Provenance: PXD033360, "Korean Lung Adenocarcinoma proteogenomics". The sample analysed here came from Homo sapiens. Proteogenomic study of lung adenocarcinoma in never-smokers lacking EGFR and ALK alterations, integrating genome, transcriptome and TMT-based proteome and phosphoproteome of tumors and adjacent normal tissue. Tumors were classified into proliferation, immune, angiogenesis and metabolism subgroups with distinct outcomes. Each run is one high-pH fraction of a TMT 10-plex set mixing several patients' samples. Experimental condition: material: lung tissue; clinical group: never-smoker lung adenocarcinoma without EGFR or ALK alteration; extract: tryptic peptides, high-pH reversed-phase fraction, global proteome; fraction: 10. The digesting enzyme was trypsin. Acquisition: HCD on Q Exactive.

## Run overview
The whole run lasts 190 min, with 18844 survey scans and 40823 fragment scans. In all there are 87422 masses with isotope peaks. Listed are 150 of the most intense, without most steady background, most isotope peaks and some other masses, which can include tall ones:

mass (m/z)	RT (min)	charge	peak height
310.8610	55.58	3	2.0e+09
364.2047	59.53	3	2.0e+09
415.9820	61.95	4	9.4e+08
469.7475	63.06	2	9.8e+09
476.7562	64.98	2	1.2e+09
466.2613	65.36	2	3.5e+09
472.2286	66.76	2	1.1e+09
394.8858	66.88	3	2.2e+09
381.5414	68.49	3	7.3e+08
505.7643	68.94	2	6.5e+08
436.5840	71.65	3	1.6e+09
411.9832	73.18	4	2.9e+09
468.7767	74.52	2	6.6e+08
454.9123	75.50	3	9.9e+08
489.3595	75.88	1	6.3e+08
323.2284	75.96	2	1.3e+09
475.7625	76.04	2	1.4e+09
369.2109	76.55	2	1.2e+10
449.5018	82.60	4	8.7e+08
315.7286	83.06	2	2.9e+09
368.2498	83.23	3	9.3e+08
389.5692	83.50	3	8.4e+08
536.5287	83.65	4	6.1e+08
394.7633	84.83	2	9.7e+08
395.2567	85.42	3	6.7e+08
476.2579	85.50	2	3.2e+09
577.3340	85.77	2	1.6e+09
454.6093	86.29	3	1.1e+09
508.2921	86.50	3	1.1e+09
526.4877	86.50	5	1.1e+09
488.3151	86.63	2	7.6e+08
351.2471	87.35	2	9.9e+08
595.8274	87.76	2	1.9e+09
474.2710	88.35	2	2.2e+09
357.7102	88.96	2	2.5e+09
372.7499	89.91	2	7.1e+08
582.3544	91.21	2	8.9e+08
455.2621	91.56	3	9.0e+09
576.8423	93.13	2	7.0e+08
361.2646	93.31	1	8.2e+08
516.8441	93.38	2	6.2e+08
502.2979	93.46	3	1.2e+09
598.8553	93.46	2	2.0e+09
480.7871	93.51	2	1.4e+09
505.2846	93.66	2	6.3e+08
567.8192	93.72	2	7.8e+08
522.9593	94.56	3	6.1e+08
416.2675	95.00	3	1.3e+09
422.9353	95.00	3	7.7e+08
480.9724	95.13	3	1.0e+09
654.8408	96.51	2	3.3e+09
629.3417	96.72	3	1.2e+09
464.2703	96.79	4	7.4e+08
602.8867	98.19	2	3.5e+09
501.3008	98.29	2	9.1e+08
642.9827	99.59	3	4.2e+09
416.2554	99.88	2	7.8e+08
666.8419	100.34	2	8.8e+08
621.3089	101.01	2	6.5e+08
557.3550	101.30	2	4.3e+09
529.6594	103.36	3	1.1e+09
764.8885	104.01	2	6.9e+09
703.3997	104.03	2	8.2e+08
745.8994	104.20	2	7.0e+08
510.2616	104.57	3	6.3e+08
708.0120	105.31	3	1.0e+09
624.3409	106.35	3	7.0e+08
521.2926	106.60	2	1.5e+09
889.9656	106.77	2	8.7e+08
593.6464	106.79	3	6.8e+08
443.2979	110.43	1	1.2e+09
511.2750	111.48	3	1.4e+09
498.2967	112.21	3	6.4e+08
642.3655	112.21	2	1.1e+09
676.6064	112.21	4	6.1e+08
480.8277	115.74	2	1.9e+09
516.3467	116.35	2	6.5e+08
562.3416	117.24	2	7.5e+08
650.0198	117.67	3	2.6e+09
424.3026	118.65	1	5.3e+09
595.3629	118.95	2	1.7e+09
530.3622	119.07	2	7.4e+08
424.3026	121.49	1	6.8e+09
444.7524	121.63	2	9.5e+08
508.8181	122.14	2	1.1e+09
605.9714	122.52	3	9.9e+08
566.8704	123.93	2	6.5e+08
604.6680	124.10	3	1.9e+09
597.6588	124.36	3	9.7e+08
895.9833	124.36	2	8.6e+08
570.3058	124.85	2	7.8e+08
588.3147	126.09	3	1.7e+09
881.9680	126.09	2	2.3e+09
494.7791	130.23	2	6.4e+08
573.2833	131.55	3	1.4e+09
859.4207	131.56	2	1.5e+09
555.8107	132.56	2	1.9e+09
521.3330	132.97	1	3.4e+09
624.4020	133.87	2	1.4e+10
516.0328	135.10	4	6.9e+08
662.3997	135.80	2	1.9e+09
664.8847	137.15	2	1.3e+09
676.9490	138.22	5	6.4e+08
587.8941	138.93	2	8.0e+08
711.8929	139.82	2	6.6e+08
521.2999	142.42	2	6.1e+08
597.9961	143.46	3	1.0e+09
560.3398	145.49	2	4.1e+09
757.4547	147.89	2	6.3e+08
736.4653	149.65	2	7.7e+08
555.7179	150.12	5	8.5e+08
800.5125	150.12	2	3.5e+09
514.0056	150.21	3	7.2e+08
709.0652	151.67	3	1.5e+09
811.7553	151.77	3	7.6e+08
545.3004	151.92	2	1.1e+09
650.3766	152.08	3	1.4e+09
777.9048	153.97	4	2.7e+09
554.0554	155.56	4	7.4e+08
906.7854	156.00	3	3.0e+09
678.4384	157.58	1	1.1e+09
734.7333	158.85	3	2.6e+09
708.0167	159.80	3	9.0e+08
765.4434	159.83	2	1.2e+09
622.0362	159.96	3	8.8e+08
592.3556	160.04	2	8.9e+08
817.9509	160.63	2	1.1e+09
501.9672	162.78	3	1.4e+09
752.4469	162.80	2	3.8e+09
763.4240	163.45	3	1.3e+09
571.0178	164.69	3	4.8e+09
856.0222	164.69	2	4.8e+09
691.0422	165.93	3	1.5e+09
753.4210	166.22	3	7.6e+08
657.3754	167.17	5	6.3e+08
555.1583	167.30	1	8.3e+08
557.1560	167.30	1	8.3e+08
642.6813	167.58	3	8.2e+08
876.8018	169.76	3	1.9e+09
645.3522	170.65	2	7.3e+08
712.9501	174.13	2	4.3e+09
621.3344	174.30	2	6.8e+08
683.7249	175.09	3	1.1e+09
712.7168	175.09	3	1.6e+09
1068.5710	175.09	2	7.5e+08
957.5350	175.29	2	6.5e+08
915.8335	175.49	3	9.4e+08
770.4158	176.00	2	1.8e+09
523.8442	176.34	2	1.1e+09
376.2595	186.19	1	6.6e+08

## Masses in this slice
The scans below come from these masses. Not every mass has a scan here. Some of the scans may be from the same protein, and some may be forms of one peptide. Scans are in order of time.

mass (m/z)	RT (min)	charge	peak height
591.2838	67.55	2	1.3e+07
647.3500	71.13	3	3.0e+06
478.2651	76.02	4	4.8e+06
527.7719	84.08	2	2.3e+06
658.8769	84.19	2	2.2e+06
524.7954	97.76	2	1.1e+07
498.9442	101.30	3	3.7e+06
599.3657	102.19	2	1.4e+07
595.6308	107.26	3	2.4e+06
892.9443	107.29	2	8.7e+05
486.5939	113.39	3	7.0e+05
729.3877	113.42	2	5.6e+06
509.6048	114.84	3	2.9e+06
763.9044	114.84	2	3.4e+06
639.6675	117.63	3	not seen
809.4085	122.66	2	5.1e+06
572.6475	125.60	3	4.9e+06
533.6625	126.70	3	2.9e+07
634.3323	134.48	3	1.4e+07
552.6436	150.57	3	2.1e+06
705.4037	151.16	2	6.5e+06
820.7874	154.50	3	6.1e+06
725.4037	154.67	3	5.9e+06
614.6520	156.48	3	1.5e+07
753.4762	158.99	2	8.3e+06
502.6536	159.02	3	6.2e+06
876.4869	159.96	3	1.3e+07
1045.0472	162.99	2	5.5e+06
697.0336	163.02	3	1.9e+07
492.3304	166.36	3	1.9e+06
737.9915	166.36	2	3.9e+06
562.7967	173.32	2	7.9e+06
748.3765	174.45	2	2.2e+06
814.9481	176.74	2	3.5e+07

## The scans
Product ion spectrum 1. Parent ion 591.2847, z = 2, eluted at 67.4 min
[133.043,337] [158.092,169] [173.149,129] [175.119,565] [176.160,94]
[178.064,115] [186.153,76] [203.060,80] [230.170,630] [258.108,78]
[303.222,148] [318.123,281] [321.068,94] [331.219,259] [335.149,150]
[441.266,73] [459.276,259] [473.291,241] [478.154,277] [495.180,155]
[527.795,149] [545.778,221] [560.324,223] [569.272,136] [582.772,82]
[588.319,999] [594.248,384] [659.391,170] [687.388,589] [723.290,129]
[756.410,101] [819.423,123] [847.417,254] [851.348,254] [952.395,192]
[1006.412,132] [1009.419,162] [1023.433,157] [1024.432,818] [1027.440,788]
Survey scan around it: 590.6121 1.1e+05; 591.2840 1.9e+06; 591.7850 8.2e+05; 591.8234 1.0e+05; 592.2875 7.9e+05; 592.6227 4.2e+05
Putative peptide: [TMT6plex]-TQEVC[Carbamidomethyl]C[Carbamidomethyl]R (confidence 0.99)
Explained peaks: 588.319 [b3], 230.170 [cleaved tag], 687.388 [b4], 175.119 [y1], 594.248 [y4], 133.043 [C(cam) immonium], 318.123 [y2-NH3], 478.154 [y3-NH3], 331.219 [b1], 459.276 [b2], 847.417 [b5], 851.348 [y6], 560.324 [a3], 659.391 [a4], 158.092 [y1-NH3], 495.180 [y3], 335.149 [y2], 303.222 [a1], 723.290 [y5], 819.423 [a5], 321.068 [internal-C[Carbamidomethyl]C[Carbamidomethyl]], 582.772 [precursor-NH3^2+], 258.108 [internal-QE], 441.266 [b2-H2O]

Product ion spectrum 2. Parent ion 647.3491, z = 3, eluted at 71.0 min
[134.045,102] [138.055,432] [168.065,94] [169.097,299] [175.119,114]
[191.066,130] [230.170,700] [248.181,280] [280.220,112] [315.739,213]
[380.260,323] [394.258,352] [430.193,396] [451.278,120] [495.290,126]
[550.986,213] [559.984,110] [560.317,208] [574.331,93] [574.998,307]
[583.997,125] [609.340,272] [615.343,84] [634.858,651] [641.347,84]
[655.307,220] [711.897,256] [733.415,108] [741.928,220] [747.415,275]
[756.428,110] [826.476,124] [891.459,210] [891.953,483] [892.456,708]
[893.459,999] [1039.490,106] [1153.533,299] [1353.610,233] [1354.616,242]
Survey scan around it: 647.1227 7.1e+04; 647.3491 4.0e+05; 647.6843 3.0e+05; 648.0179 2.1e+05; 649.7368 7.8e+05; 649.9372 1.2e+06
Putative peptide: [TMT6plex]-K[TMT6plex]AEGGGGGGRPGAPAAGD (confidence 0.90)
Explained peaks: 230.170 [cleaved tag], 634.858 [b10-NH3^2+], 430.193 [y5], 394.258 [b3^2+], 1153.533 [y15], 747.415 [b13-NH3^2+], 711.897 [b12-NH3^2+], 1354.616 [y17 iso1], 1353.610 [y17], 655.307 [y8], 191.066 [y2], 451.278 [b5^2+], 1039.490 [y13], 134.045 [y1], 641.347 [precursor-H2O^3+]

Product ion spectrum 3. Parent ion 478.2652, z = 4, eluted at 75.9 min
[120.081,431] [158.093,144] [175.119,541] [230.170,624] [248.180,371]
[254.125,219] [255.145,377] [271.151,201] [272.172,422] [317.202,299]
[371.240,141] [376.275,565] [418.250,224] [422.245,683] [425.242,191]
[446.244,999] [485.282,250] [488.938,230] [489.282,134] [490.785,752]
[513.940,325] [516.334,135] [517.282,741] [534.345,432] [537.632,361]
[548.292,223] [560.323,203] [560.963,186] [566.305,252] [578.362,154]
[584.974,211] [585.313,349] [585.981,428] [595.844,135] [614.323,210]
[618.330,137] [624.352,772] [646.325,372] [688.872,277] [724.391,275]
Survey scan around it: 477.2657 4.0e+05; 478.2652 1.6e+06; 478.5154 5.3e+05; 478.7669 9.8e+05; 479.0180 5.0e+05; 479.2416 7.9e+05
Putative peptide: [TMT6plex]-SEAEGARPLRENVPR (confidence 0.99)
Explained peaks: 446.244 [b2], 624.352 [y11-NH3^2+], 490.785 [y8^2+], 517.282 [b3], 422.245 [y11^3+], 230.170 [cleaved tag], 175.119 [y1], 272.172 [y2], 255.145 [y2-NH3], 646.325 [b4], 513.940 [b12^3+], 317.202 [b1], 688.872 [y12-NH3^2+], 724.391 [y13-NH3^2+], 485.282 [y4], 488.938 [y13^3+], 418.250 [a2], 614.323 [y5], 560.323 [y9-NH3^2+], 158.093 [y1-NH3], 371.240 [y3], 618.330 [a4], 595.844 [y10-NH3^2+], 489.282 [a3]

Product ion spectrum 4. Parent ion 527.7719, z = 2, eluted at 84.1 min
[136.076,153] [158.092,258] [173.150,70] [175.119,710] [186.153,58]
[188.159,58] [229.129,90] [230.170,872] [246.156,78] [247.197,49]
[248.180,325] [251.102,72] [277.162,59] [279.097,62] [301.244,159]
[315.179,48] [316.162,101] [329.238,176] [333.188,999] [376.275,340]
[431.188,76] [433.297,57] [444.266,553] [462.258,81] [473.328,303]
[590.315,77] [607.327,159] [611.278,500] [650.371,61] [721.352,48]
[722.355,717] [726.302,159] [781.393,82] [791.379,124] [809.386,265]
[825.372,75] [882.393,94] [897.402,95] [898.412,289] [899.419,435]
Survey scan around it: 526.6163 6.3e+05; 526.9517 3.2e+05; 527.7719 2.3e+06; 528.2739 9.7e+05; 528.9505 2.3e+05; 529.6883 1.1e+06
Putative peptide: [TMT6plex]-VDYDSAR (confidence 0.99)
Explained peaks: 333.188 [y3], 230.170 [cleaved tag], 722.355 [b4], 175.119 [y1], 444.266 [b2], 611.278 [y5], 809.386 [b5], 158.092 [y1-NH3], 329.238 [b1], 301.244 [a1], 726.302 [y6], 607.327 [b3], 136.076 [Y immonium], 791.379 [b5-H2O], 316.162 [y3-NH3], 229.129 [y2-NH3], 781.393 [a5], 246.156 [y2], 431.188 [y4-NH3], 251.102 [internal-DY-CO], 279.097 [internal-DY], 315.179 [y3-H2O]

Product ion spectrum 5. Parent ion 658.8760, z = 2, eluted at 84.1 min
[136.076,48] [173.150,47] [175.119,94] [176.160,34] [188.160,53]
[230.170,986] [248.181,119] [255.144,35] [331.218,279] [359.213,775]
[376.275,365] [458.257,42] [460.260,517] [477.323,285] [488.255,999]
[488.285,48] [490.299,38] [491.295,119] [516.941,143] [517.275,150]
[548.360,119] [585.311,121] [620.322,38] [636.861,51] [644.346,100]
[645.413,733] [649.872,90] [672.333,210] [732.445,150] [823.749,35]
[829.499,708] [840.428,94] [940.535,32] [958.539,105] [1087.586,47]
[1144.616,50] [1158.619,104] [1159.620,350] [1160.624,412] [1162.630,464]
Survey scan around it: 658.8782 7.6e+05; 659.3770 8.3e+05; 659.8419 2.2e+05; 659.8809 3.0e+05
Putative peptide: [TMT6plex]-EEPSPATK[TMT6plex] (confidence 0.99)
Explained peaks: 488.255 [b2], 230.170 [cleaved tag], 359.213 [b1], 645.413 [y4], 829.499 [y6], 460.260 [a2], 376.275 [y1], 477.323 [y2], 331.218 [a1], 672.333 [b4], 732.445 [y5], 585.311 [b3], 548.360 [y3], 958.539 [y7], 644.346 [a4], 840.428 [b6], 649.872 [precursor-H2O^2+], 940.535 [y7-H2O]

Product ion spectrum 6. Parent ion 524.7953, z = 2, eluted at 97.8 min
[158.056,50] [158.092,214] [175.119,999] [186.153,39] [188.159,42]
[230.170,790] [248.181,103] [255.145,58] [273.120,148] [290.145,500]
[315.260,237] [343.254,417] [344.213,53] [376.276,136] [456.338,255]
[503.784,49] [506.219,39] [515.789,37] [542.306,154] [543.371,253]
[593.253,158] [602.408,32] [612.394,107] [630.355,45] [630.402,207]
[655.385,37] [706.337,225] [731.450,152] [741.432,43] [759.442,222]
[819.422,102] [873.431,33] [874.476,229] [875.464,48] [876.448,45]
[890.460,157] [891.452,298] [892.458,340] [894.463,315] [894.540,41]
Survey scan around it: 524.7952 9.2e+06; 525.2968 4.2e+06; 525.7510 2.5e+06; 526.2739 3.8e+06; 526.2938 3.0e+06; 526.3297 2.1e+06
Putative peptide: [TMT6plex]-LLSSEDR (confidence 0.99)
Explained peaks: 175.119 [y1], 230.170 [cleaved tag], 290.145 [y2], 343.254 [b1], 456.338 [b2], 543.371 [b3], 315.260 [a1], 874.476 [b6], 706.337 [y6], 759.442 [b5], 158.092 [y1-NH3], 630.402 [b4], 593.253 [y5], 731.450 [a5], 273.120 [y2-NH3], 612.394 [b4-H2O], 741.432 [b5-H2O], 506.219 [y4], 515.789 [precursor-H2O^2+], 602.408 [a4]

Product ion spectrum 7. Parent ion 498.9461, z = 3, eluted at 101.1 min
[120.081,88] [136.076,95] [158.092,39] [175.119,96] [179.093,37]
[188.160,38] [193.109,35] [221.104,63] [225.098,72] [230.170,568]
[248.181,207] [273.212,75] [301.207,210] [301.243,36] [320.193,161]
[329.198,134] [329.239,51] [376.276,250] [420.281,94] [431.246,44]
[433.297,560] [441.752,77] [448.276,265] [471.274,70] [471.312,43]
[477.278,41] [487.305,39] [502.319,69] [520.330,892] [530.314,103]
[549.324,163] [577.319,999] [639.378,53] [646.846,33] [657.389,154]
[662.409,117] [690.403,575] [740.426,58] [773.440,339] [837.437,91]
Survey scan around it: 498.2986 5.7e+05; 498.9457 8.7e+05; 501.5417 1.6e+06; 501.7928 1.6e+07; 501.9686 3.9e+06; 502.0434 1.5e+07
Putative peptide: none found

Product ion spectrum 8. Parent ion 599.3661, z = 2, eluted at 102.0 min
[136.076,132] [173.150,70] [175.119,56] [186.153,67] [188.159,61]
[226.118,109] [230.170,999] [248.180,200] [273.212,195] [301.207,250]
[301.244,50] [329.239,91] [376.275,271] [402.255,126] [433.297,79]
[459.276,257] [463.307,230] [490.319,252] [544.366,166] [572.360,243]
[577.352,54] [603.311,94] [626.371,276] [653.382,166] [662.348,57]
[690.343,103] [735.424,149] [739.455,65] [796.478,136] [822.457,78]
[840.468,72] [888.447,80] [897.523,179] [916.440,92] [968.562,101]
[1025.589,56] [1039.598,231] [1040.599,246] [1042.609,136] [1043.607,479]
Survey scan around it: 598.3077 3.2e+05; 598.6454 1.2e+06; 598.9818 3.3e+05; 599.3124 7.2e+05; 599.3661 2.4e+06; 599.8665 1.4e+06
Putative peptide: [TMT6plex]-ATGIYSK[TMT6plex] (confidence 0.99)
Explained peaks: 230.170 [cleaved tag], 626.371 [y3], 376.275 [y1], 459.276 [b3], 301.207 [b1], 572.360 [b4], 463.307 [y2], 273.212 [a1], 897.523 [y6], 544.366 [a4], 735.424 [b5], 796.478 [y5], 136.076 [Y immonium], 402.255 [b2], 822.457 [b6], 739.455 [y4]
Further peaks fit a co-eluting peptide: [TMT6plex]-VC[Carbamidomethyl]NSPEPQYGGK[TMT6plex], charge 3, m/z 598.65; its peaks: 433.297 [y2], 490.319 [y3], 603.311 [b3], 653.382 [y4], 690.343 [b4], 916.440 [b6]

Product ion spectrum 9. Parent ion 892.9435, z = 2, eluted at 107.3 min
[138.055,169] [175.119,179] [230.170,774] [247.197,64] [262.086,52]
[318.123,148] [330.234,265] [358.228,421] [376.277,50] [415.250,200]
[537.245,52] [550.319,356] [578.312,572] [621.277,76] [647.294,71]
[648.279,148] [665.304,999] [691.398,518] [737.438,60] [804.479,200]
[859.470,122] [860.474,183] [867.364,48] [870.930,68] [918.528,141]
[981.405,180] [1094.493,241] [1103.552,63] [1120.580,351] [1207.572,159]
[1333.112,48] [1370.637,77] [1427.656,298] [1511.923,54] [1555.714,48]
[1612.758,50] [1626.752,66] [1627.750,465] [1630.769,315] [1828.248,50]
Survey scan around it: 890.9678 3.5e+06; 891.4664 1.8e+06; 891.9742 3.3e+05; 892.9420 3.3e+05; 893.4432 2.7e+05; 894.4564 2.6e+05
Putative peptide: [TMT6plex]-QGYILNSDQTTC[Carbamidomethyl]R (confidence 0.99)
Explained peaks: 665.304 [y5], 230.170 [cleaved tag], 578.312 [b3], 691.398 [b4], 358.228 [b1], 550.319 [a3], 1120.580 [b8], 1427.656 [y12], 330.234 [a1], 1094.493 [y9], 415.250 [b2], 804.479 [b5], 981.405 [y8], 175.119 [y1], 1207.572 [y10], 318.123 [y2-NH3], 648.279 [y5-NH3], 918.528 [b6], 1370.637 [y11], 647.294 [y5-H2O], 1103.552 [b8-NH3], 537.245 [y4], 262.086 [internal-TC[Carbamidomethyl]], 867.364 [y7]

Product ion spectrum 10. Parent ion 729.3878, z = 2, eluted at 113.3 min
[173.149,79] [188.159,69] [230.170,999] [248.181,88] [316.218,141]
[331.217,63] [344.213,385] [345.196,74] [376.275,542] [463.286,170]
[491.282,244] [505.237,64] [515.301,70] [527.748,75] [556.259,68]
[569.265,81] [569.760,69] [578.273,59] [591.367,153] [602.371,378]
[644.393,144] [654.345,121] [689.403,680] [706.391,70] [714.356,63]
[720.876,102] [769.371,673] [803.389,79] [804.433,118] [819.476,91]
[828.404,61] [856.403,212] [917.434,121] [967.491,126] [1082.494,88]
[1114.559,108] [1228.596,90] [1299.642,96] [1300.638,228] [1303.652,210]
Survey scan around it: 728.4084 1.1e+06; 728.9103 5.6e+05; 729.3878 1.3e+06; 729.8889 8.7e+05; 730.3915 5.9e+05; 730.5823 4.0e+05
Putative peptide: [TMT6plex]-NFYDSPEK[TMT6plex] (confidence 0.99)
Explained peaks: 230.170 [cleaved tag], 689.403 [y4], 769.371 [b4], 376.275 [y1], 344.213 [b1], 602.371 [y3], 491.282 [b2], 856.403 [b5], 463.286 [a2], 316.218 [a1], 967.491 [y6], 654.345 [b3], 804.433 [y5], 1114.559 [y7], 720.876 [precursor-NH3^2+], 1082.494 [b7], 828.404 [a5]

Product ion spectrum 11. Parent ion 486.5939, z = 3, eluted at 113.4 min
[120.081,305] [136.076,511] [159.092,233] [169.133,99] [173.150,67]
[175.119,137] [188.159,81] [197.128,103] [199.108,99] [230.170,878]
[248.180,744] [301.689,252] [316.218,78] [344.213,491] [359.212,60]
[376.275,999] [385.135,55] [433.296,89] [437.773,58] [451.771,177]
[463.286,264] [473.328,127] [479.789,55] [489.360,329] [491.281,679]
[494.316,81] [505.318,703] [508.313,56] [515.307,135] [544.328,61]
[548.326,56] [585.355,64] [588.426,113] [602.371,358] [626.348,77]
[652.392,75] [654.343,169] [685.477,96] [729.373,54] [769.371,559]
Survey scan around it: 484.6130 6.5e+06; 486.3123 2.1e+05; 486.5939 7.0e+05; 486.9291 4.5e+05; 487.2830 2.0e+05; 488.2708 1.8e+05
Same neutral mass as scan 10, at another charge and at about the same time. Recurring here: that scan's b1, b2, b3, b4, y1 and y3.
Putative peptide: [TMT6plex]-NFYDSPEK[TMT6plex] (confidence 0.99)
Explained peaks: 376.275 [y1], 230.170 [cleaved tag], 505.318 [y2], 491.281 [b2], 769.371 [b4], 136.076 [Y immonium], 344.213 [b1], 602.371 [y3], 120.081 [F immonium], 463.286 [a2], 301.689 [y3^2+], 654.343 [b3], 316.218 [a1], 626.348 [a3]

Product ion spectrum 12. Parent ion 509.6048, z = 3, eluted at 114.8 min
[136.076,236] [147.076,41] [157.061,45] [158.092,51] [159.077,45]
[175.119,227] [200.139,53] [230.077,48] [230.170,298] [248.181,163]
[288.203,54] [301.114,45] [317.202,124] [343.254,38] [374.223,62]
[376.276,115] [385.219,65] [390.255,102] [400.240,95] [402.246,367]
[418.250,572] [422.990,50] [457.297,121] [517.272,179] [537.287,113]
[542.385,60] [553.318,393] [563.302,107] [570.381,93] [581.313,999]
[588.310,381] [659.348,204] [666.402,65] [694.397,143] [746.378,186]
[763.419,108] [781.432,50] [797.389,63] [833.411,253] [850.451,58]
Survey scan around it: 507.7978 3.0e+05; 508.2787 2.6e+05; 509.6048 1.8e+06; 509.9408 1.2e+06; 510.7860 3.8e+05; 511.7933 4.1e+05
Putative peptide: [TMT6plex]-STYISSAADNIR (confidence 0.99)
Explained peaks: 581.313 [b3], 418.250 [b2], 553.318 [a3], 588.310 [y5], 402.246 [y3], 230.170 [cleaved tag], 833.411 [y8], 136.076 [Y immonium], 175.119 [y1], 659.348 [y6], 746.378 [y7], 517.272 [y4], 694.397 [b4], 317.202 [b1], 763.419 [b5-H2O], 563.302 [b3-H2O], 390.255 [a2], 400.240 [b2-H2O], 666.402 [a4], 385.219 [y3-NH3], 850.451 [b6-H2O], 288.203 [y2], 158.092 [y1-NH3], 781.432 [b5], 230.077 [internal-DN], 159.077 [internal-SA], 301.114 [internal-ADN]

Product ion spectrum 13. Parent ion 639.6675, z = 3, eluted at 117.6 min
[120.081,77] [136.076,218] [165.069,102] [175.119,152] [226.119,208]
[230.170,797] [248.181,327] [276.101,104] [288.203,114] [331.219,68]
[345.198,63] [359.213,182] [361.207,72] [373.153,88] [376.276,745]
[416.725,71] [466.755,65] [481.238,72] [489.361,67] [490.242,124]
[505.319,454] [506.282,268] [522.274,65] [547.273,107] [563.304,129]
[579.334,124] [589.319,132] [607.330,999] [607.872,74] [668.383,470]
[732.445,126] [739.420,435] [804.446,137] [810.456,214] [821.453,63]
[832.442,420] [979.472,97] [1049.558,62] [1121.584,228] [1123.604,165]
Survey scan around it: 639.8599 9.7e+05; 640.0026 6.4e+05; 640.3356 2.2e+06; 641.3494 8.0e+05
Putative peptide: [TMT6plex]-EFTPQM[Oxidation]QAAYQ[Deamidated]K[TMT6plex] (confidence 0.99)
Explained peaks: 607.330 [b3], 230.170 [cleaved tag], 376.276 [y1], 668.383 [y3], 505.319 [y2], 739.420 [y4], 832.442 [b5], 506.282 [b2], 136.076 [Y immonium], 810.456 [y5], 226.119 [internal-PQ], 359.213 [b1], 804.446 [a5], 589.319 [b3-H2O], 579.334 [a3], 276.101 [internal-QM[Oxidation]], 979.472 [b6], 373.153 [internal-PQM[Oxidation]], 120.081 [F immonium], 331.219 [a1]

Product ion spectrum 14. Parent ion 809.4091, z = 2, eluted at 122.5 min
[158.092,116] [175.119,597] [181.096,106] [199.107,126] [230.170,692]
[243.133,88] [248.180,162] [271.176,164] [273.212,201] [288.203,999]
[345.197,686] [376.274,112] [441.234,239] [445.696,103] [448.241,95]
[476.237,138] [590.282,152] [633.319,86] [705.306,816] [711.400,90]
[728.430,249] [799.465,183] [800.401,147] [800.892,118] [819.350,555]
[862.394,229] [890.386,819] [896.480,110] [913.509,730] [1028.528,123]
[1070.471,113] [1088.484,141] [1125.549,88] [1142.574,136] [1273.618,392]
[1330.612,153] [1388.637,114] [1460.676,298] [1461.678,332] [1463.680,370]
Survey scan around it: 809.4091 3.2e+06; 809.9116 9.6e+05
Putative peptide: [TMT6plex]-DMNDNAPTIEIR (confidence 0.99)
Explained peaks: 288.203 [y2], 890.386 [b6], 705.306 [b4], 913.509 [y8], 230.170 [cleaved tag], 345.197 [b1], 175.119 [y1], 819.350 [b5], 1273.618 [y11], 728.430 [y6], 441.234 [internal-PTIE], 862.394 [a6], 799.465 [y7], 271.176 [y2-NH3], 1330.612 [b10], 590.282 [b3], 800.401 [precursor-H2O^2+], 1088.484 [b8], 476.237 [b2], 1142.574 [y10], 199.107 [internal-PT], 1028.528 [y9], 800.892 [precursor-NH3^2+], 158.092 [y1-NH3], 1070.471 [b8-H2O], 896.480 [y8-NH3], 181.096 [internal-PT-H2O], 448.241 [a2], 711.400 [y6-NH3], 1125.549 [y10-NH3], 243.133 [internal-IE]

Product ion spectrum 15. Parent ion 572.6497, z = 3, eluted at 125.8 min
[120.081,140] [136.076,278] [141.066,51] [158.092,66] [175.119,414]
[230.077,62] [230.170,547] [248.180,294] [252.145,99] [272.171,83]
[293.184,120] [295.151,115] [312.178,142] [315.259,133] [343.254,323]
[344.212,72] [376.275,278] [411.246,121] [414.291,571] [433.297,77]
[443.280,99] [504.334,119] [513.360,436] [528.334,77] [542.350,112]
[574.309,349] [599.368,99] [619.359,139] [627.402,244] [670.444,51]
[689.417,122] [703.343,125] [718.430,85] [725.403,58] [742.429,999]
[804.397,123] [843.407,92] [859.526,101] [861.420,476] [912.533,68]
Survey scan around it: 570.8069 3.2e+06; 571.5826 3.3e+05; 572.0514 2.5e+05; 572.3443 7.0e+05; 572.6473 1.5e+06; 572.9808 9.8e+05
Putative peptide: [TMT6plex]-IAVNDLGTEYVHR (confidence 0.99)
Explained peaks: 742.429 [b5], 414.291 [b2], 230.170 [cleaved tag], 861.420 [y7], 513.360 [b3], 175.119 [y1], 574.309 [y4], 343.254 [b1], 136.076 [Y immonium], 627.402 [b4], 312.178 [y2], 315.259 [a1], 804.397 [y6], 411.246 [y3], 295.151 [y2-NH3], 843.407 [y7-H2O], 912.533 [b7], 158.092 [y1-NH3], 230.077 [internal-ND], 725.403 [b5-NH3]

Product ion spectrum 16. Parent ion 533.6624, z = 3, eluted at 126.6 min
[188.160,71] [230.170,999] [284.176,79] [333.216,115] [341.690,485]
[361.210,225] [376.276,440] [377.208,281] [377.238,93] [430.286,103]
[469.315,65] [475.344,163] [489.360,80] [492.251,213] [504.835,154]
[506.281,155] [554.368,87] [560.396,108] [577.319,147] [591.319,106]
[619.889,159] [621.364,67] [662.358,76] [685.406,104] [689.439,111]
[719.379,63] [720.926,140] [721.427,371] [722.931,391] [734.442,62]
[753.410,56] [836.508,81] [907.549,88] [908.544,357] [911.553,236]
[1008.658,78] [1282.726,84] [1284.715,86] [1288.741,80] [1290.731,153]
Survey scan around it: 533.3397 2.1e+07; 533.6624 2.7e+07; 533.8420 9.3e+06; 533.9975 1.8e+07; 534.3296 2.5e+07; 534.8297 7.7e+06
Putative peptide: [TMT6plex]-MMVAGFK[TMT6plex]K[TMT6plex] (confidence 0.99)
Explained peaks: 230.170 [cleaved tag], 376.276 [y1], 361.210 [b1], 492.251 [b2], 619.889 [y7^2+], 504.835 [y5^2+], 333.216 [a1], 591.319 [b3], 554.368 [y6^2+], 1008.658 [y5], 662.358 [b4], 469.315 [y4^2+], 719.379 [b5]

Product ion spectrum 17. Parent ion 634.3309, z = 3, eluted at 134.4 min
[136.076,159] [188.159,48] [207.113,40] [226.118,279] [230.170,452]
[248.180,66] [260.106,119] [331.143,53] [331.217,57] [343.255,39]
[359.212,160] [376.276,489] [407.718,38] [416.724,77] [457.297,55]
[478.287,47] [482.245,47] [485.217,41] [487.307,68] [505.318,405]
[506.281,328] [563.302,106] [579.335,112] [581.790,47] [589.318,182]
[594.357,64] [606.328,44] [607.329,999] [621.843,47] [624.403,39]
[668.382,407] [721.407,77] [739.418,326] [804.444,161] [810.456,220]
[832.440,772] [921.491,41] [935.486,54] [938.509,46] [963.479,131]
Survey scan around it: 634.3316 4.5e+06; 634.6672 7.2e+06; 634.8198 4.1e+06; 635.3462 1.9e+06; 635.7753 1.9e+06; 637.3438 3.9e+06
Against scan 13, the neutral mass is about 16.01 Da lighter. Recurring here: scan 13's b2, b3, b5, y1, y2, y3, y4 and y5. Moved by the same mass: that scan's b6 to 963.479.
Putative peptide: [TMT6plex]-EFTPQMQAAYQ[Deamidated]K[TMT6plex] (confidence 0.99)
Explained peaks: 607.329 [b3], 832.440 [b5], 376.276 [y1], 230.170 [cleaved tag], 668.382 [y3], 505.318 [y2], 506.281 [b2], 739.418 [y4], 226.118 [internal-PQ], 810.456 [y5], 589.318 [b3-H2O], 804.444 [a5], 359.212 [b1], 136.076 [Y immonium], 963.479 [b6], 260.106 [internal-QM], 579.335 [a3], 721.407 [y4-H2O], 487.307 [y2-H2O], 331.217 [a1], 935.486 [a6], 331.143 [internal-MQA], 478.287 [a2], 938.509 [y6], 485.217 [internal-PQMQ], 921.491 [y6-NH3]

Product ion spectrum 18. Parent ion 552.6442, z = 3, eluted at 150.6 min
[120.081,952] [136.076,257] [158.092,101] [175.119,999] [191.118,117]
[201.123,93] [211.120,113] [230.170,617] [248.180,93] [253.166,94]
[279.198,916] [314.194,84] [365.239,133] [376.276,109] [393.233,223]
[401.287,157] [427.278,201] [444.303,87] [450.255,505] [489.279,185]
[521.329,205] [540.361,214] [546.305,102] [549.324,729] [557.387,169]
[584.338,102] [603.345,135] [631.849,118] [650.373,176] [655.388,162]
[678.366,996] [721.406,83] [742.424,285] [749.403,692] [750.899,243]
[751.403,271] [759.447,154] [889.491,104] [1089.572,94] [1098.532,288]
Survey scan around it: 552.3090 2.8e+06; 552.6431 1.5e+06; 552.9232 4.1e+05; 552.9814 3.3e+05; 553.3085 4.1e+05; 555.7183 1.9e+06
Putative peptide: [TMT6plex]-YGVEAFSDILRR via the M+1 peak (confidence 0.99)
Explained peaks: 175.119 [y1], 678.366 [b4], 120.081 [F immonium], 279.198 [y4^2+], 549.324 [b3], 749.403 [b5], 230.170 [cleaved tag], 450.255 [b2], 1098.532 [b8], 742.424 [y6-NH3], 136.076 [Y immonium], 393.233 [b1], 540.361 [y4-NH3], 521.329 [a3], 427.278 [y3-NH3], 489.279 [y8^2+], 650.373 [a4], 557.387 [y4], 655.388 [y5-NH3], 759.447 [y6], 365.239 [a1], 631.849 [y11^2+], 889.491 [y7-NH3], 546.305 [precursor-H2O^3+], 158.092 [y1-NH3], 1089.572 [y9-NH3], 444.303 [y3], 314.194 [y2-NH3], 721.406 [a5]

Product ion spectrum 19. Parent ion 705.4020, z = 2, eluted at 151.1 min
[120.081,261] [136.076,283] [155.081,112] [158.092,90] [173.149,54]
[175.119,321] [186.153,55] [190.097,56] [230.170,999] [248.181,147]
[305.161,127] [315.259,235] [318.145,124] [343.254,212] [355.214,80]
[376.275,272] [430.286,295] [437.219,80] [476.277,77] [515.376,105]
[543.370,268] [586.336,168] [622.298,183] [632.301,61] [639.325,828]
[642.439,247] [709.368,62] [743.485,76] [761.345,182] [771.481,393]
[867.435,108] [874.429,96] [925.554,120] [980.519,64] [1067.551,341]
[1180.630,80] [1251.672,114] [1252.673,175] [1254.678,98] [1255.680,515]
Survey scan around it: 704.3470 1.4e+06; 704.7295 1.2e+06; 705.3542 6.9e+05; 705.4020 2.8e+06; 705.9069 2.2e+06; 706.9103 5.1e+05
Putative peptide: [TMT6plex]-ISIVEPGYFR (confidence 0.99)
Explained peaks: 230.170 [cleaved tag], 639.325 [y5], 771.481 [b5], 1067.551 [y9], 175.119 [y1], 430.286 [b2], 136.076 [Y immonium], 543.370 [b3], 120.081 [F immonium], 642.439 [b4], 315.259 [a1], 343.254 [b1], 622.298 [y5-NH3], 305.161 [y2-NH3], 318.145 [internal-PGY], 925.554 [b7], 155.081 [internal-PG], 867.435 [y7], 515.376 [a3], 158.092 [y1-NH3], 743.485 [a5], 980.519 [y8]

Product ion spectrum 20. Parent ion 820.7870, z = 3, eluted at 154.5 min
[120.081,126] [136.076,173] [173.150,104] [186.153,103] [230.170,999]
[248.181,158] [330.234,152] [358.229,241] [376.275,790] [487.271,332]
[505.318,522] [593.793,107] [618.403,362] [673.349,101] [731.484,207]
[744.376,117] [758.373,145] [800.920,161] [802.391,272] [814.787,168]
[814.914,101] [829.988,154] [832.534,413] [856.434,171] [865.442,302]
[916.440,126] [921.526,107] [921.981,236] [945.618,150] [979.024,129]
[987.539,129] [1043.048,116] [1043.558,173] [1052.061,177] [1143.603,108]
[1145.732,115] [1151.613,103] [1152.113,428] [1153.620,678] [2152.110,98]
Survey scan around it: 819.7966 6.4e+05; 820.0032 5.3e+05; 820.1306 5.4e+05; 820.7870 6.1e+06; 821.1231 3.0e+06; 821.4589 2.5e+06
Putative peptide: [TMT6plex]-QEWENNRESLITLIEK[TMT6plex] (confidence 0.99)
Explained peaks: 230.170 [cleaved tag], 376.275 [y1], 505.318 [y2], 832.534 [y5], 618.403 [y3], 487.271 [b2], 865.442 [b12^2+], 802.391 [b4], 358.229 [b1], 921.981 [b13^2+], 731.484 [y4], 1052.061 [y15^2+], 1043.558 [y15-NH3^2+], 856.434 [b12-H2O^2+], 814.787 [precursor-H2O^3+], 829.988 [y12^2+], 330.234 [a1], 945.618 [y6], 758.373 [b10^2+], 979.024 [y14-NH3^2+], 987.539 [y14^2+], 916.440 [b5], 1043.048 [b15^2+], 1145.732 [y8], 593.793 [b7^2+], 673.349 [b3], 814.914 [b11^2+]

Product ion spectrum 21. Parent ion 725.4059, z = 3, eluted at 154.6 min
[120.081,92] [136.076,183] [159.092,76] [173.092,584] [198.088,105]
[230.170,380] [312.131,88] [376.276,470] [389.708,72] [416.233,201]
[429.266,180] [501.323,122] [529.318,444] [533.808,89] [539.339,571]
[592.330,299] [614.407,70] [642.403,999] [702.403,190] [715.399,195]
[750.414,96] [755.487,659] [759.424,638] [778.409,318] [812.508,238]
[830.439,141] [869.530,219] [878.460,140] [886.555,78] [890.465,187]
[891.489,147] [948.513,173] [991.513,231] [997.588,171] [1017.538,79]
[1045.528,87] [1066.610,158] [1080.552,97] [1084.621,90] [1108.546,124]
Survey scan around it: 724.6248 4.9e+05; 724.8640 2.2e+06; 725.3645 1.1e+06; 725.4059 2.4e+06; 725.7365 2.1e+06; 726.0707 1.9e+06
Putative peptide: [TMT6plex]-GEILIGGQSVTMGYYK[TMT6plex] (confidence 0.99)
Explained peaks: 642.403 [b4], 755.487 [b5], 759.424 [y4], 539.339 [y2], 376.276 [y1], 529.318 [b3], 230.170 [cleaved tag], 812.508 [b6], 991.513 [y6], 869.530 [b7], 416.233 [b2], 702.403 [y3], 890.465 [y5], 136.076 [Y immonium], 997.588 [b8], 1066.610 [b9-H2O], 501.323 [a3], 1084.621 [b9], 614.407 [a4]

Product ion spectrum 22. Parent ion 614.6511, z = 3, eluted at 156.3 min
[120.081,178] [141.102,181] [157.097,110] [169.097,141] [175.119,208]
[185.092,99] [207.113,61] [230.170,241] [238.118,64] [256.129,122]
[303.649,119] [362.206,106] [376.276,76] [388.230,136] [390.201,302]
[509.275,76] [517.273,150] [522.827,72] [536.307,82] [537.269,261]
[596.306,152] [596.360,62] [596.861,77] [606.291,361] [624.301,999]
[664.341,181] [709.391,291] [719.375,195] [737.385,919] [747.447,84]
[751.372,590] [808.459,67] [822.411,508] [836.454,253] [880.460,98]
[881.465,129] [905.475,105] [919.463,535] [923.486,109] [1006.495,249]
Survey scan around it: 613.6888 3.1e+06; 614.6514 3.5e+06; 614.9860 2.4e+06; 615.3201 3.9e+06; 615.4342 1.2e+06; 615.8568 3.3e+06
Putative peptide: [TMT6plex]-C[Carbamidomethyl]FSLVSPASFENVR (confidence 0.99)
Explained peaks: 624.301 [b3], 737.385 [b4], 751.372 [y6], 919.463 [y8], 822.411 [y7], 606.291 [b3-H2O], 390.201 [b1], 709.391 [a4], 537.269 [b2], 836.454 [b5], 1006.495 [y9], 230.170 [cleaved tag], 175.119 [y1], 719.375 [b4-H2O], 141.102 [internal-PA-CO], 664.341 [y5], 120.081 [F immonium], 596.306 [a3], 517.273 [y4], 169.097 [internal-PA], 388.230 [y3], 256.129 [internal-SPA], 157.097 [internal-SP-CO], 923.486 [b6], 362.206 [a1], 905.475 [b6-H2O], 185.092 [internal-SP], 509.275 [a2], 808.459 [a5], 238.118 [internal-SPA-H2O]

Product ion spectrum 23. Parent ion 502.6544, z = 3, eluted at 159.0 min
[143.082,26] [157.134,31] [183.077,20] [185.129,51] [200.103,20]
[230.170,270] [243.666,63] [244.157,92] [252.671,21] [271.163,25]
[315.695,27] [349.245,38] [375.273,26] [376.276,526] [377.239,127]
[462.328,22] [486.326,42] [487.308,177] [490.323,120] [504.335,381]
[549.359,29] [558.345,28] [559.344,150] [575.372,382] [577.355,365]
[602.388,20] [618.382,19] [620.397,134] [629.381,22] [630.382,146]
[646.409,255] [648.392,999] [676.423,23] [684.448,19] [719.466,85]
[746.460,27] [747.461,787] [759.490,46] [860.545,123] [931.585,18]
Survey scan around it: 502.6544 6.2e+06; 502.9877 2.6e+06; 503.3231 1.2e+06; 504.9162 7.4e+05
Putative peptide: [TMT6plex]-FLSAVLAAQK[TMT6plex] (confidence 0.99)
Explained peaks: 648.392 [b4], 747.461 [b5], 376.276 [y1], 575.372 [y3], 504.335 [y2], 577.355 [b3], 230.170 [cleaved tag], 646.409 [y4], 487.308 [y2-NH3], 559.344 [b3-H2O], 630.382 [b4-H2O], 620.397 [a4], 377.239 [b1], 860.545 [b6], 490.323 [b2], 244.157 [y2-NH3^2+], 719.466 [a5], 185.129 [internal-LA], 759.490 [y5], 486.326 [y2-H2O], 349.245 [a1], 157.134 [internal-LA-CO], 549.359 [a3], 558.345 [y3-NH3], 143.082 [internal-AA], 462.328 [a2], 629.381 [y4-NH3], 252.671 [y2^2+], 200.103 [internal-AQ], 931.585 [b7]

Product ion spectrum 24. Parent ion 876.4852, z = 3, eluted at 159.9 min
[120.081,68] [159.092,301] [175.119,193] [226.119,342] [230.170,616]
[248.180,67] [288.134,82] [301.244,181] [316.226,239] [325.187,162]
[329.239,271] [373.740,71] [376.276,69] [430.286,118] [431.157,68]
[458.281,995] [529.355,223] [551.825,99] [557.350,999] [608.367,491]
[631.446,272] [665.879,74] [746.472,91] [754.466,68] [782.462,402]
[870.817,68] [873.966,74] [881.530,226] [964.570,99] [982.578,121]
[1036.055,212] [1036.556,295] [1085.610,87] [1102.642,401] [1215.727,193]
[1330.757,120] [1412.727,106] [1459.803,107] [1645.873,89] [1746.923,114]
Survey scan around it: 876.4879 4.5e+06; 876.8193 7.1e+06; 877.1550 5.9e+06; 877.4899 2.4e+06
Putative peptide: [TMT6plex]-VEVPQVTWEDIGGLEDVK[TMT6plex]R (confidence 0.99)
Explained peaks: 557.350 [b3], 458.281 [b2], 230.170 [cleaved tag], 608.367 [y9^2+], 782.462 [b5], 1102.642 [y8], 226.119 [internal-PQ], 159.092 [W immonium], 1036.556 [y16^2+ iso1], 631.446 [y3], 329.239 [b1], 316.226 [y3^2+], 881.530 [b6], 529.355 [a3], 1036.055 [y16^2+], 1215.727 [y9], 175.119 [y1], 301.244 [a1], 325.187 [internal-VPQ], 982.578 [b7], 1330.757 [y10], 430.286 [a2], 1746.923 [y13], 1459.803 [y11], 1412.727 [b10], 964.570 [b7-H2O], 551.825 [y8^2+], 746.472 [y4], 1645.873 [y12], 288.134 [internal-TW], 873.966 [y13^2+], 665.879 [y10^2+], 373.740 [y4^2+], 754.466 [a5], 431.157 [internal-WED], 870.817 [precursor-NH3^3+]

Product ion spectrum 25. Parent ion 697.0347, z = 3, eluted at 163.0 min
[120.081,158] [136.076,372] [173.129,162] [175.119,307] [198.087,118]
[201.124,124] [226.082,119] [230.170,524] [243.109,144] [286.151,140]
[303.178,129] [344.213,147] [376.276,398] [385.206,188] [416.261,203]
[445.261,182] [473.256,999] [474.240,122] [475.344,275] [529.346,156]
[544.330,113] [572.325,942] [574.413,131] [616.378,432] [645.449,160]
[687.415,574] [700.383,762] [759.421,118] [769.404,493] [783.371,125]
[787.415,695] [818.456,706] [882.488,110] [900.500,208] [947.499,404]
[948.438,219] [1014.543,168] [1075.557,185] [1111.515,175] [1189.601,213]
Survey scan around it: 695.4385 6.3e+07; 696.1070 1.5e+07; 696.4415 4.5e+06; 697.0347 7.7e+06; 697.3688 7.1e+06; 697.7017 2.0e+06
Putative peptide: [TMT6plex]-NEVQSLNQEMASLLQR (confidence 0.99)
Explained peaks: 473.256 [b2], 572.325 [b3], 700.383 [b4], 818.456 [y7], 787.415 [b5], 687.415 [y6], 230.170 [cleaved tag], 769.404 [b5-H2O], 616.378 [y5], 947.499 [y8], 175.119 [y1], 1189.601 [y10], 900.500 [b6], 416.261 [y3], 1075.557 [y9], 445.261 [a2], 1014.543 [b7], 173.129 [internal-SL-CO], 529.346 [y4], 344.213 [b1], 243.109 [internal-NQ], 286.151 [y2-NH3], 303.178 [y2], 201.124 [internal-SL], 759.421 [a5], 544.330 [a3], 882.488 [b6-H2O]

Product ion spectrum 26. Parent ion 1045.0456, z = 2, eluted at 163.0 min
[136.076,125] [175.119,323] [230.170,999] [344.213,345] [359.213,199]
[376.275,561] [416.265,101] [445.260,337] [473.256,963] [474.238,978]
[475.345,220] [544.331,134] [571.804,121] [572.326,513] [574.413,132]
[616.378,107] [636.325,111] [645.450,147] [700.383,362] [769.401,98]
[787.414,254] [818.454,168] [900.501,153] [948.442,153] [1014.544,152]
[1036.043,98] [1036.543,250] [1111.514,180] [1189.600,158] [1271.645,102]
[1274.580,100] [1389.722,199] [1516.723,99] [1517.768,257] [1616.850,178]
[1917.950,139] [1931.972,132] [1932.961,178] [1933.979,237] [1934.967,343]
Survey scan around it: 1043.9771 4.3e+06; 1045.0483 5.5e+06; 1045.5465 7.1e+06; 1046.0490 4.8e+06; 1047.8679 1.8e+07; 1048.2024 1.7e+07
Same neutral mass as scan 25, in a different charge state and at about the same time. The peaks in common include that scan's b5, b6, b7, y1, y3, y5, y7 and y10.
Putative peptide: [TMT6plex]-NEVQSLNQEMASLLQR (confidence 0.99)
Explained peaks: 230.170 [cleaved tag], 473.256 [b2], 572.326 [b3], 700.383 [b4], 344.213 [b1], 445.260 [a2], 175.119 [y1], 1517.768 [y13], 787.414 [b5], 1036.543 [precursor-NH3^2+], 1389.722 [y12], 1616.850 [y14], 818.454 [y7], 1189.600 [y10], 900.501 [b6], 1014.544 [b7], 544.331 [a3], 616.378 [y5], 1271.645 [b9], 416.265 [y3], 769.401 [b5-H2O], 1036.043 [precursor-H2O^2+]

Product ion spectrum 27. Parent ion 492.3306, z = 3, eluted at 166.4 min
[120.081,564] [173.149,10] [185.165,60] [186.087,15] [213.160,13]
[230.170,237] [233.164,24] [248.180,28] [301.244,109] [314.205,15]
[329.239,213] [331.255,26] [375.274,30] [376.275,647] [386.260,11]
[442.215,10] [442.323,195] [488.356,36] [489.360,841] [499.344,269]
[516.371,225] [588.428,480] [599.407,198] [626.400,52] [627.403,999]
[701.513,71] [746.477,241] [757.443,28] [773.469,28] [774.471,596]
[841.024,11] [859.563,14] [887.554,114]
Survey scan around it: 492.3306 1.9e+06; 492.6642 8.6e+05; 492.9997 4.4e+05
Putative peptide: [TMT6plex]-VLGQFLVLK[TMT6plex] (confidence 0.99)
Explained peaks: 627.403 [b4], 489.360 [y2], 376.275 [y1], 774.471 [b5], 120.081 [F immonium], 588.428 [y3], 499.344 [b3], 746.477 [a5], 230.170 [cleaved tag], 329.239 [b1], 599.407 [a4], 442.323 [b2], 887.554 [b6], 301.244 [a1], 701.513 [y4], 185.165 [internal-LV-CO], 757.443 [b5-NH3], 186.087 [internal-GQ], 859.563 [a6], 213.160 [internal-LV]

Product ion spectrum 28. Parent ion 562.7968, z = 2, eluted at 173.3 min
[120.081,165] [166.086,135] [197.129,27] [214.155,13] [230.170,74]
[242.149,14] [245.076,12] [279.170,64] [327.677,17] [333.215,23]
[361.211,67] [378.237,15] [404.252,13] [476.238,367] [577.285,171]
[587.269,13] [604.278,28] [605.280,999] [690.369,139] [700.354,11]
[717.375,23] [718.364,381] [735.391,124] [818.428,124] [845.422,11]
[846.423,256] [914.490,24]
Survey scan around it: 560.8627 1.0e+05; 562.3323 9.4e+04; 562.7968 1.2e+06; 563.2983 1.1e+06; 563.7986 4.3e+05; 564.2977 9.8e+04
Putative peptide: [TMT6plex]-MDELQLF (confidence 0.99)
Explained peaks: 605.280 [b3], 718.364 [b4], 476.238 [b2], 846.423 [b5], 577.285 [a3], 120.081 [F immonium], 690.369 [a4], 166.086 [y1], 818.428 [a5], 230.170 [cleaved tag], 361.211 [b1], 279.170 [y2], 333.215 [a1], 242.149 [internal-LQ], 587.269 [b3-H2O], 214.155 [internal-LQ-CO], 245.076 [internal-DE], 700.354 [b4-H2O]

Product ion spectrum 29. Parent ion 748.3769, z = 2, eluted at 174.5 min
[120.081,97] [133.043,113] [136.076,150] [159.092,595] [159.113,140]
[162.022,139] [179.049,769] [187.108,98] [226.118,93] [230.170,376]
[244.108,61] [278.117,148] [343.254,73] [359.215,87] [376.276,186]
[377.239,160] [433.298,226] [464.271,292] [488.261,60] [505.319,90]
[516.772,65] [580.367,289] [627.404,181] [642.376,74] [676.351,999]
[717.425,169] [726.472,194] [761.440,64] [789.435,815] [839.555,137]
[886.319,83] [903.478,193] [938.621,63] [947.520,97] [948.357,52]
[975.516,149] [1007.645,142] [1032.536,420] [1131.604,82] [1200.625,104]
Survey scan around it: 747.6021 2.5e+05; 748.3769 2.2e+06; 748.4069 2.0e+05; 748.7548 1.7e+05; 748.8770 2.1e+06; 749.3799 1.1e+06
Putative peptide: [TMT6plex]-FSPDLWGVSVC[Carbamidomethyl] (confidence 0.99)
Explained peaks: 676.351 [b4], 789.435 [b5], 179.049 [y1], 159.092 [W immonium], 1032.536 [b7], 230.170 [cleaved tag], 464.271 [b2], 377.239 [b1], 975.516 [b6], 278.117 [y2], 159.113 [internal-VS-CO], 133.043 [C(cam) immonium], 1200.625 [b9-H2O], 187.108 [internal-VS], 947.520 [a6], 120.081 [F immonium], 1131.604 [b8], 761.440 [a5], 244.108 [internal-WG]

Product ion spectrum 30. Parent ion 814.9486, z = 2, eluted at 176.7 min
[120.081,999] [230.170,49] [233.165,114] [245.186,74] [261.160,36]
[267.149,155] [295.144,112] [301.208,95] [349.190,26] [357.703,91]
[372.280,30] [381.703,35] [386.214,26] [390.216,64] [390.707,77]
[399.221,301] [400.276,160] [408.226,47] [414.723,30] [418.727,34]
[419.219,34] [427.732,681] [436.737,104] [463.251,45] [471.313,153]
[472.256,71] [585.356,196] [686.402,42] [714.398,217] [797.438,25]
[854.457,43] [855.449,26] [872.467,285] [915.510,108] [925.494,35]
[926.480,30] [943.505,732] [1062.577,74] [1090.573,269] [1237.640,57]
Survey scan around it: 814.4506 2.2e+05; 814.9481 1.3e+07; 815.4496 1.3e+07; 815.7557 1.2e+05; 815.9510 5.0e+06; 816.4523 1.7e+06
Putative peptide: [TMT6plex]-AVANETGAFFFLI (confidence 0.99)
Explained peaks: 120.081 [F immonium], 943.505 [b8], 872.467 [b7], 1090.573 [b9], 714.398 [b5], 585.356 [b4], 400.276 [b2], 267.149 [internal-FF-CO], 471.313 [b3], 233.165 [internal-FL-CO], 295.144 [internal-FF], 915.510 [a8], 301.208 [b1], 1062.577 [a9], 245.186 [y2], 1237.640 [b10], 230.170 [cleaved tag], 408.226 [internal-FFL], 854.457 [b7-H2O], 686.402 [a5], 261.160 [internal-FL], 925.494 [b8-H2O], 926.480 [b8-NH3], 372.280 [a2], 797.438 [b6-H2O]

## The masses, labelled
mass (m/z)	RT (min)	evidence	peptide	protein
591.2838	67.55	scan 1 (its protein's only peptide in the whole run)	[TMT6plex]-TQEVC[Carbamidomethyl]C[Carbamidomethyl]R	LTBP4 (rests on one peptide)
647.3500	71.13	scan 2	[TMT6plex]-K[TMT6plex]AEGGGGGGRPGAPAAGD	HNRNPU
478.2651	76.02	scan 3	[TMT6plex]-SEAEGARPLRENVPR	MATN2
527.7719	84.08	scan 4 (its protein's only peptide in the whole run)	[TMT6plex]-VDYDSAR	BIN1 (or a close relative) (rests on one peptide)
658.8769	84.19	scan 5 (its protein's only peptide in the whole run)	[TMT6plex]-EEPSPATK[TMT6plex]	DLGAP4 (rests on one peptide)
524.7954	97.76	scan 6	[TMT6plex]-LLSSEDR	BAZ1B (or a close relative)
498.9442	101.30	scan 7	unknown	-
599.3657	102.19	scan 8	[TMT6plex]-ATGIYSK[TMT6plex]	CPD
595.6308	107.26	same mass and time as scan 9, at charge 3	[TMT6plex]-QGYILNSDQTTC[Carbamidomethyl]R	MATN2
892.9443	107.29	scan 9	[TMT6plex]-QGYILNSDQTTC[Carbamidomethyl]R	MATN2
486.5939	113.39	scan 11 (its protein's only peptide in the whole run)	[TMT6plex]-NFYDSPEK[TMT6plex]	NDUFB5 (rests on one peptide)
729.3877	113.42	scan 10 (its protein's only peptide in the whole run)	[TMT6plex]-NFYDSPEK[TMT6plex]	NDUFB5 (rests on one peptide)
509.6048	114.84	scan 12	[TMT6plex]-STYISSAADNIR	GOLGA5
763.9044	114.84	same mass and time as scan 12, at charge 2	[TMT6plex]-STYISSAADNIR	GOLGA5
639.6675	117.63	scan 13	[TMT6plex]-EFTPQM[Oxidation]QAAYQ[Deamidated]K[TMT6plex]	HBD (or a close relative)
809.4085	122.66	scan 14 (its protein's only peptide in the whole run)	[TMT6plex]-DMNDNAPTIEIR	PCDH1 (rests on one peptide)
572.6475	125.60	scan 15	[TMT6plex]-IAVNDLGTEYVHR	GLS
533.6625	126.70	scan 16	[TMT6plex]-MMVAGFK[TMT6plex]K[TMT6plex]	HNRNPU
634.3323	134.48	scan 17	[TMT6plex]-EFTPQMQAAYQ[Deamidated]K[TMT6plex]	HBD (or a close relative)
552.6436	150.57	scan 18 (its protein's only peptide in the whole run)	[TMT6plex]-YGVEAFSDILRR via the M+1 peak	HSD17B6 (rests on one peptide)
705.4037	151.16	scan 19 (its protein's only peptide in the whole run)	[TMT6plex]-ISIVEPGYFR	HSD17B6 (rests on one peptide)
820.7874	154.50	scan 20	[TMT6plex]-QEWENNRESLITLIEK[TMT6plex]	CPD
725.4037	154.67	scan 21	[TMT6plex]-GEILIGGQSVTMGYYK[TMT6plex]	ACSL3
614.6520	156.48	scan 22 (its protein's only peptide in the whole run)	[TMT6plex]-C[Carbamidomethyl]FSLVSPASFENVR	RAC1 (or a close relative) (rests on one peptide)
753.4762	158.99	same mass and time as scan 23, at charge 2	[TMT6plex]-FLSAVLAAQK[TMT6plex]	OCRL
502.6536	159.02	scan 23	[TMT6plex]-FLSAVLAAQK[TMT6plex]	OCRL
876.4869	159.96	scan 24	[TMT6plex]-VEVPQVTWEDIGGLEDVK[TMT6plex]R	VCP
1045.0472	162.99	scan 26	[TMT6plex]-NEVQSLNQEMASLLQR	GOLGA5
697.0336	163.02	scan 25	[TMT6plex]-NEVQSLNQEMASLLQR	GOLGA5
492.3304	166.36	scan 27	[TMT6plex]-VLGQFLVLK[TMT6plex]	BANF1
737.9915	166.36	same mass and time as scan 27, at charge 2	[TMT6plex]-VLGQFLVLK[TMT6plex]	BANF1
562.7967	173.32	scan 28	[TMT6plex]-MDELQLF	VCP
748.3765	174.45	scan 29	[TMT6plex]-FSPDLWGVSVC[Carbamidomethyl]	GLS
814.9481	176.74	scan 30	[TMT6plex]-AVANETGAFFFLI	VCP

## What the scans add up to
- Scans 2 and 16: 2 peptides of Heterogeneous nuclear ribonucleoprotein U (HNRNPU, Q00839). These scans cover residues 215-232 and 537-544 of its 825 residues.
- Scans 3 and 9: 2 peptides of Matrilin-2 (MATN2, O00339). These scans cover residues 149-163 and 266-278 of its 956 residues.
- Scans 8 and 20: 2 peptides of Carboxypeptidase D (CPD, O75976). These scans cover residues 275-281 and 364-379 of its 1380 residues.
- Scans 12, 25 and 26: 2 peptides of Golgin subfamily A member 5 (GOLGA5, Q8TBA6). These scans cover residues 60-71 and 236-251 of its 731 residues.
- Scans 15 and 29: 2 peptides of Glutaminase kidney isoform, mitochondrial (GLS, O94925). These scans cover residues 256-266 and 295-307 of its 669 residues.
- Scans 18 and 19: 2 peptides of 17-beta-hydroxysteroid dehydrogenase type 6 (HSD17B6, O14756). These scans cover residues 181-192 and 201-210 of its 317 residues.
- Scans 24, 28 and 30: 3 peptides of Transitional endoplasmic reticulum ATPase (VCP, P55072). These scans cover residues 46-52, 257-269 and 469-487 of its 806 residues.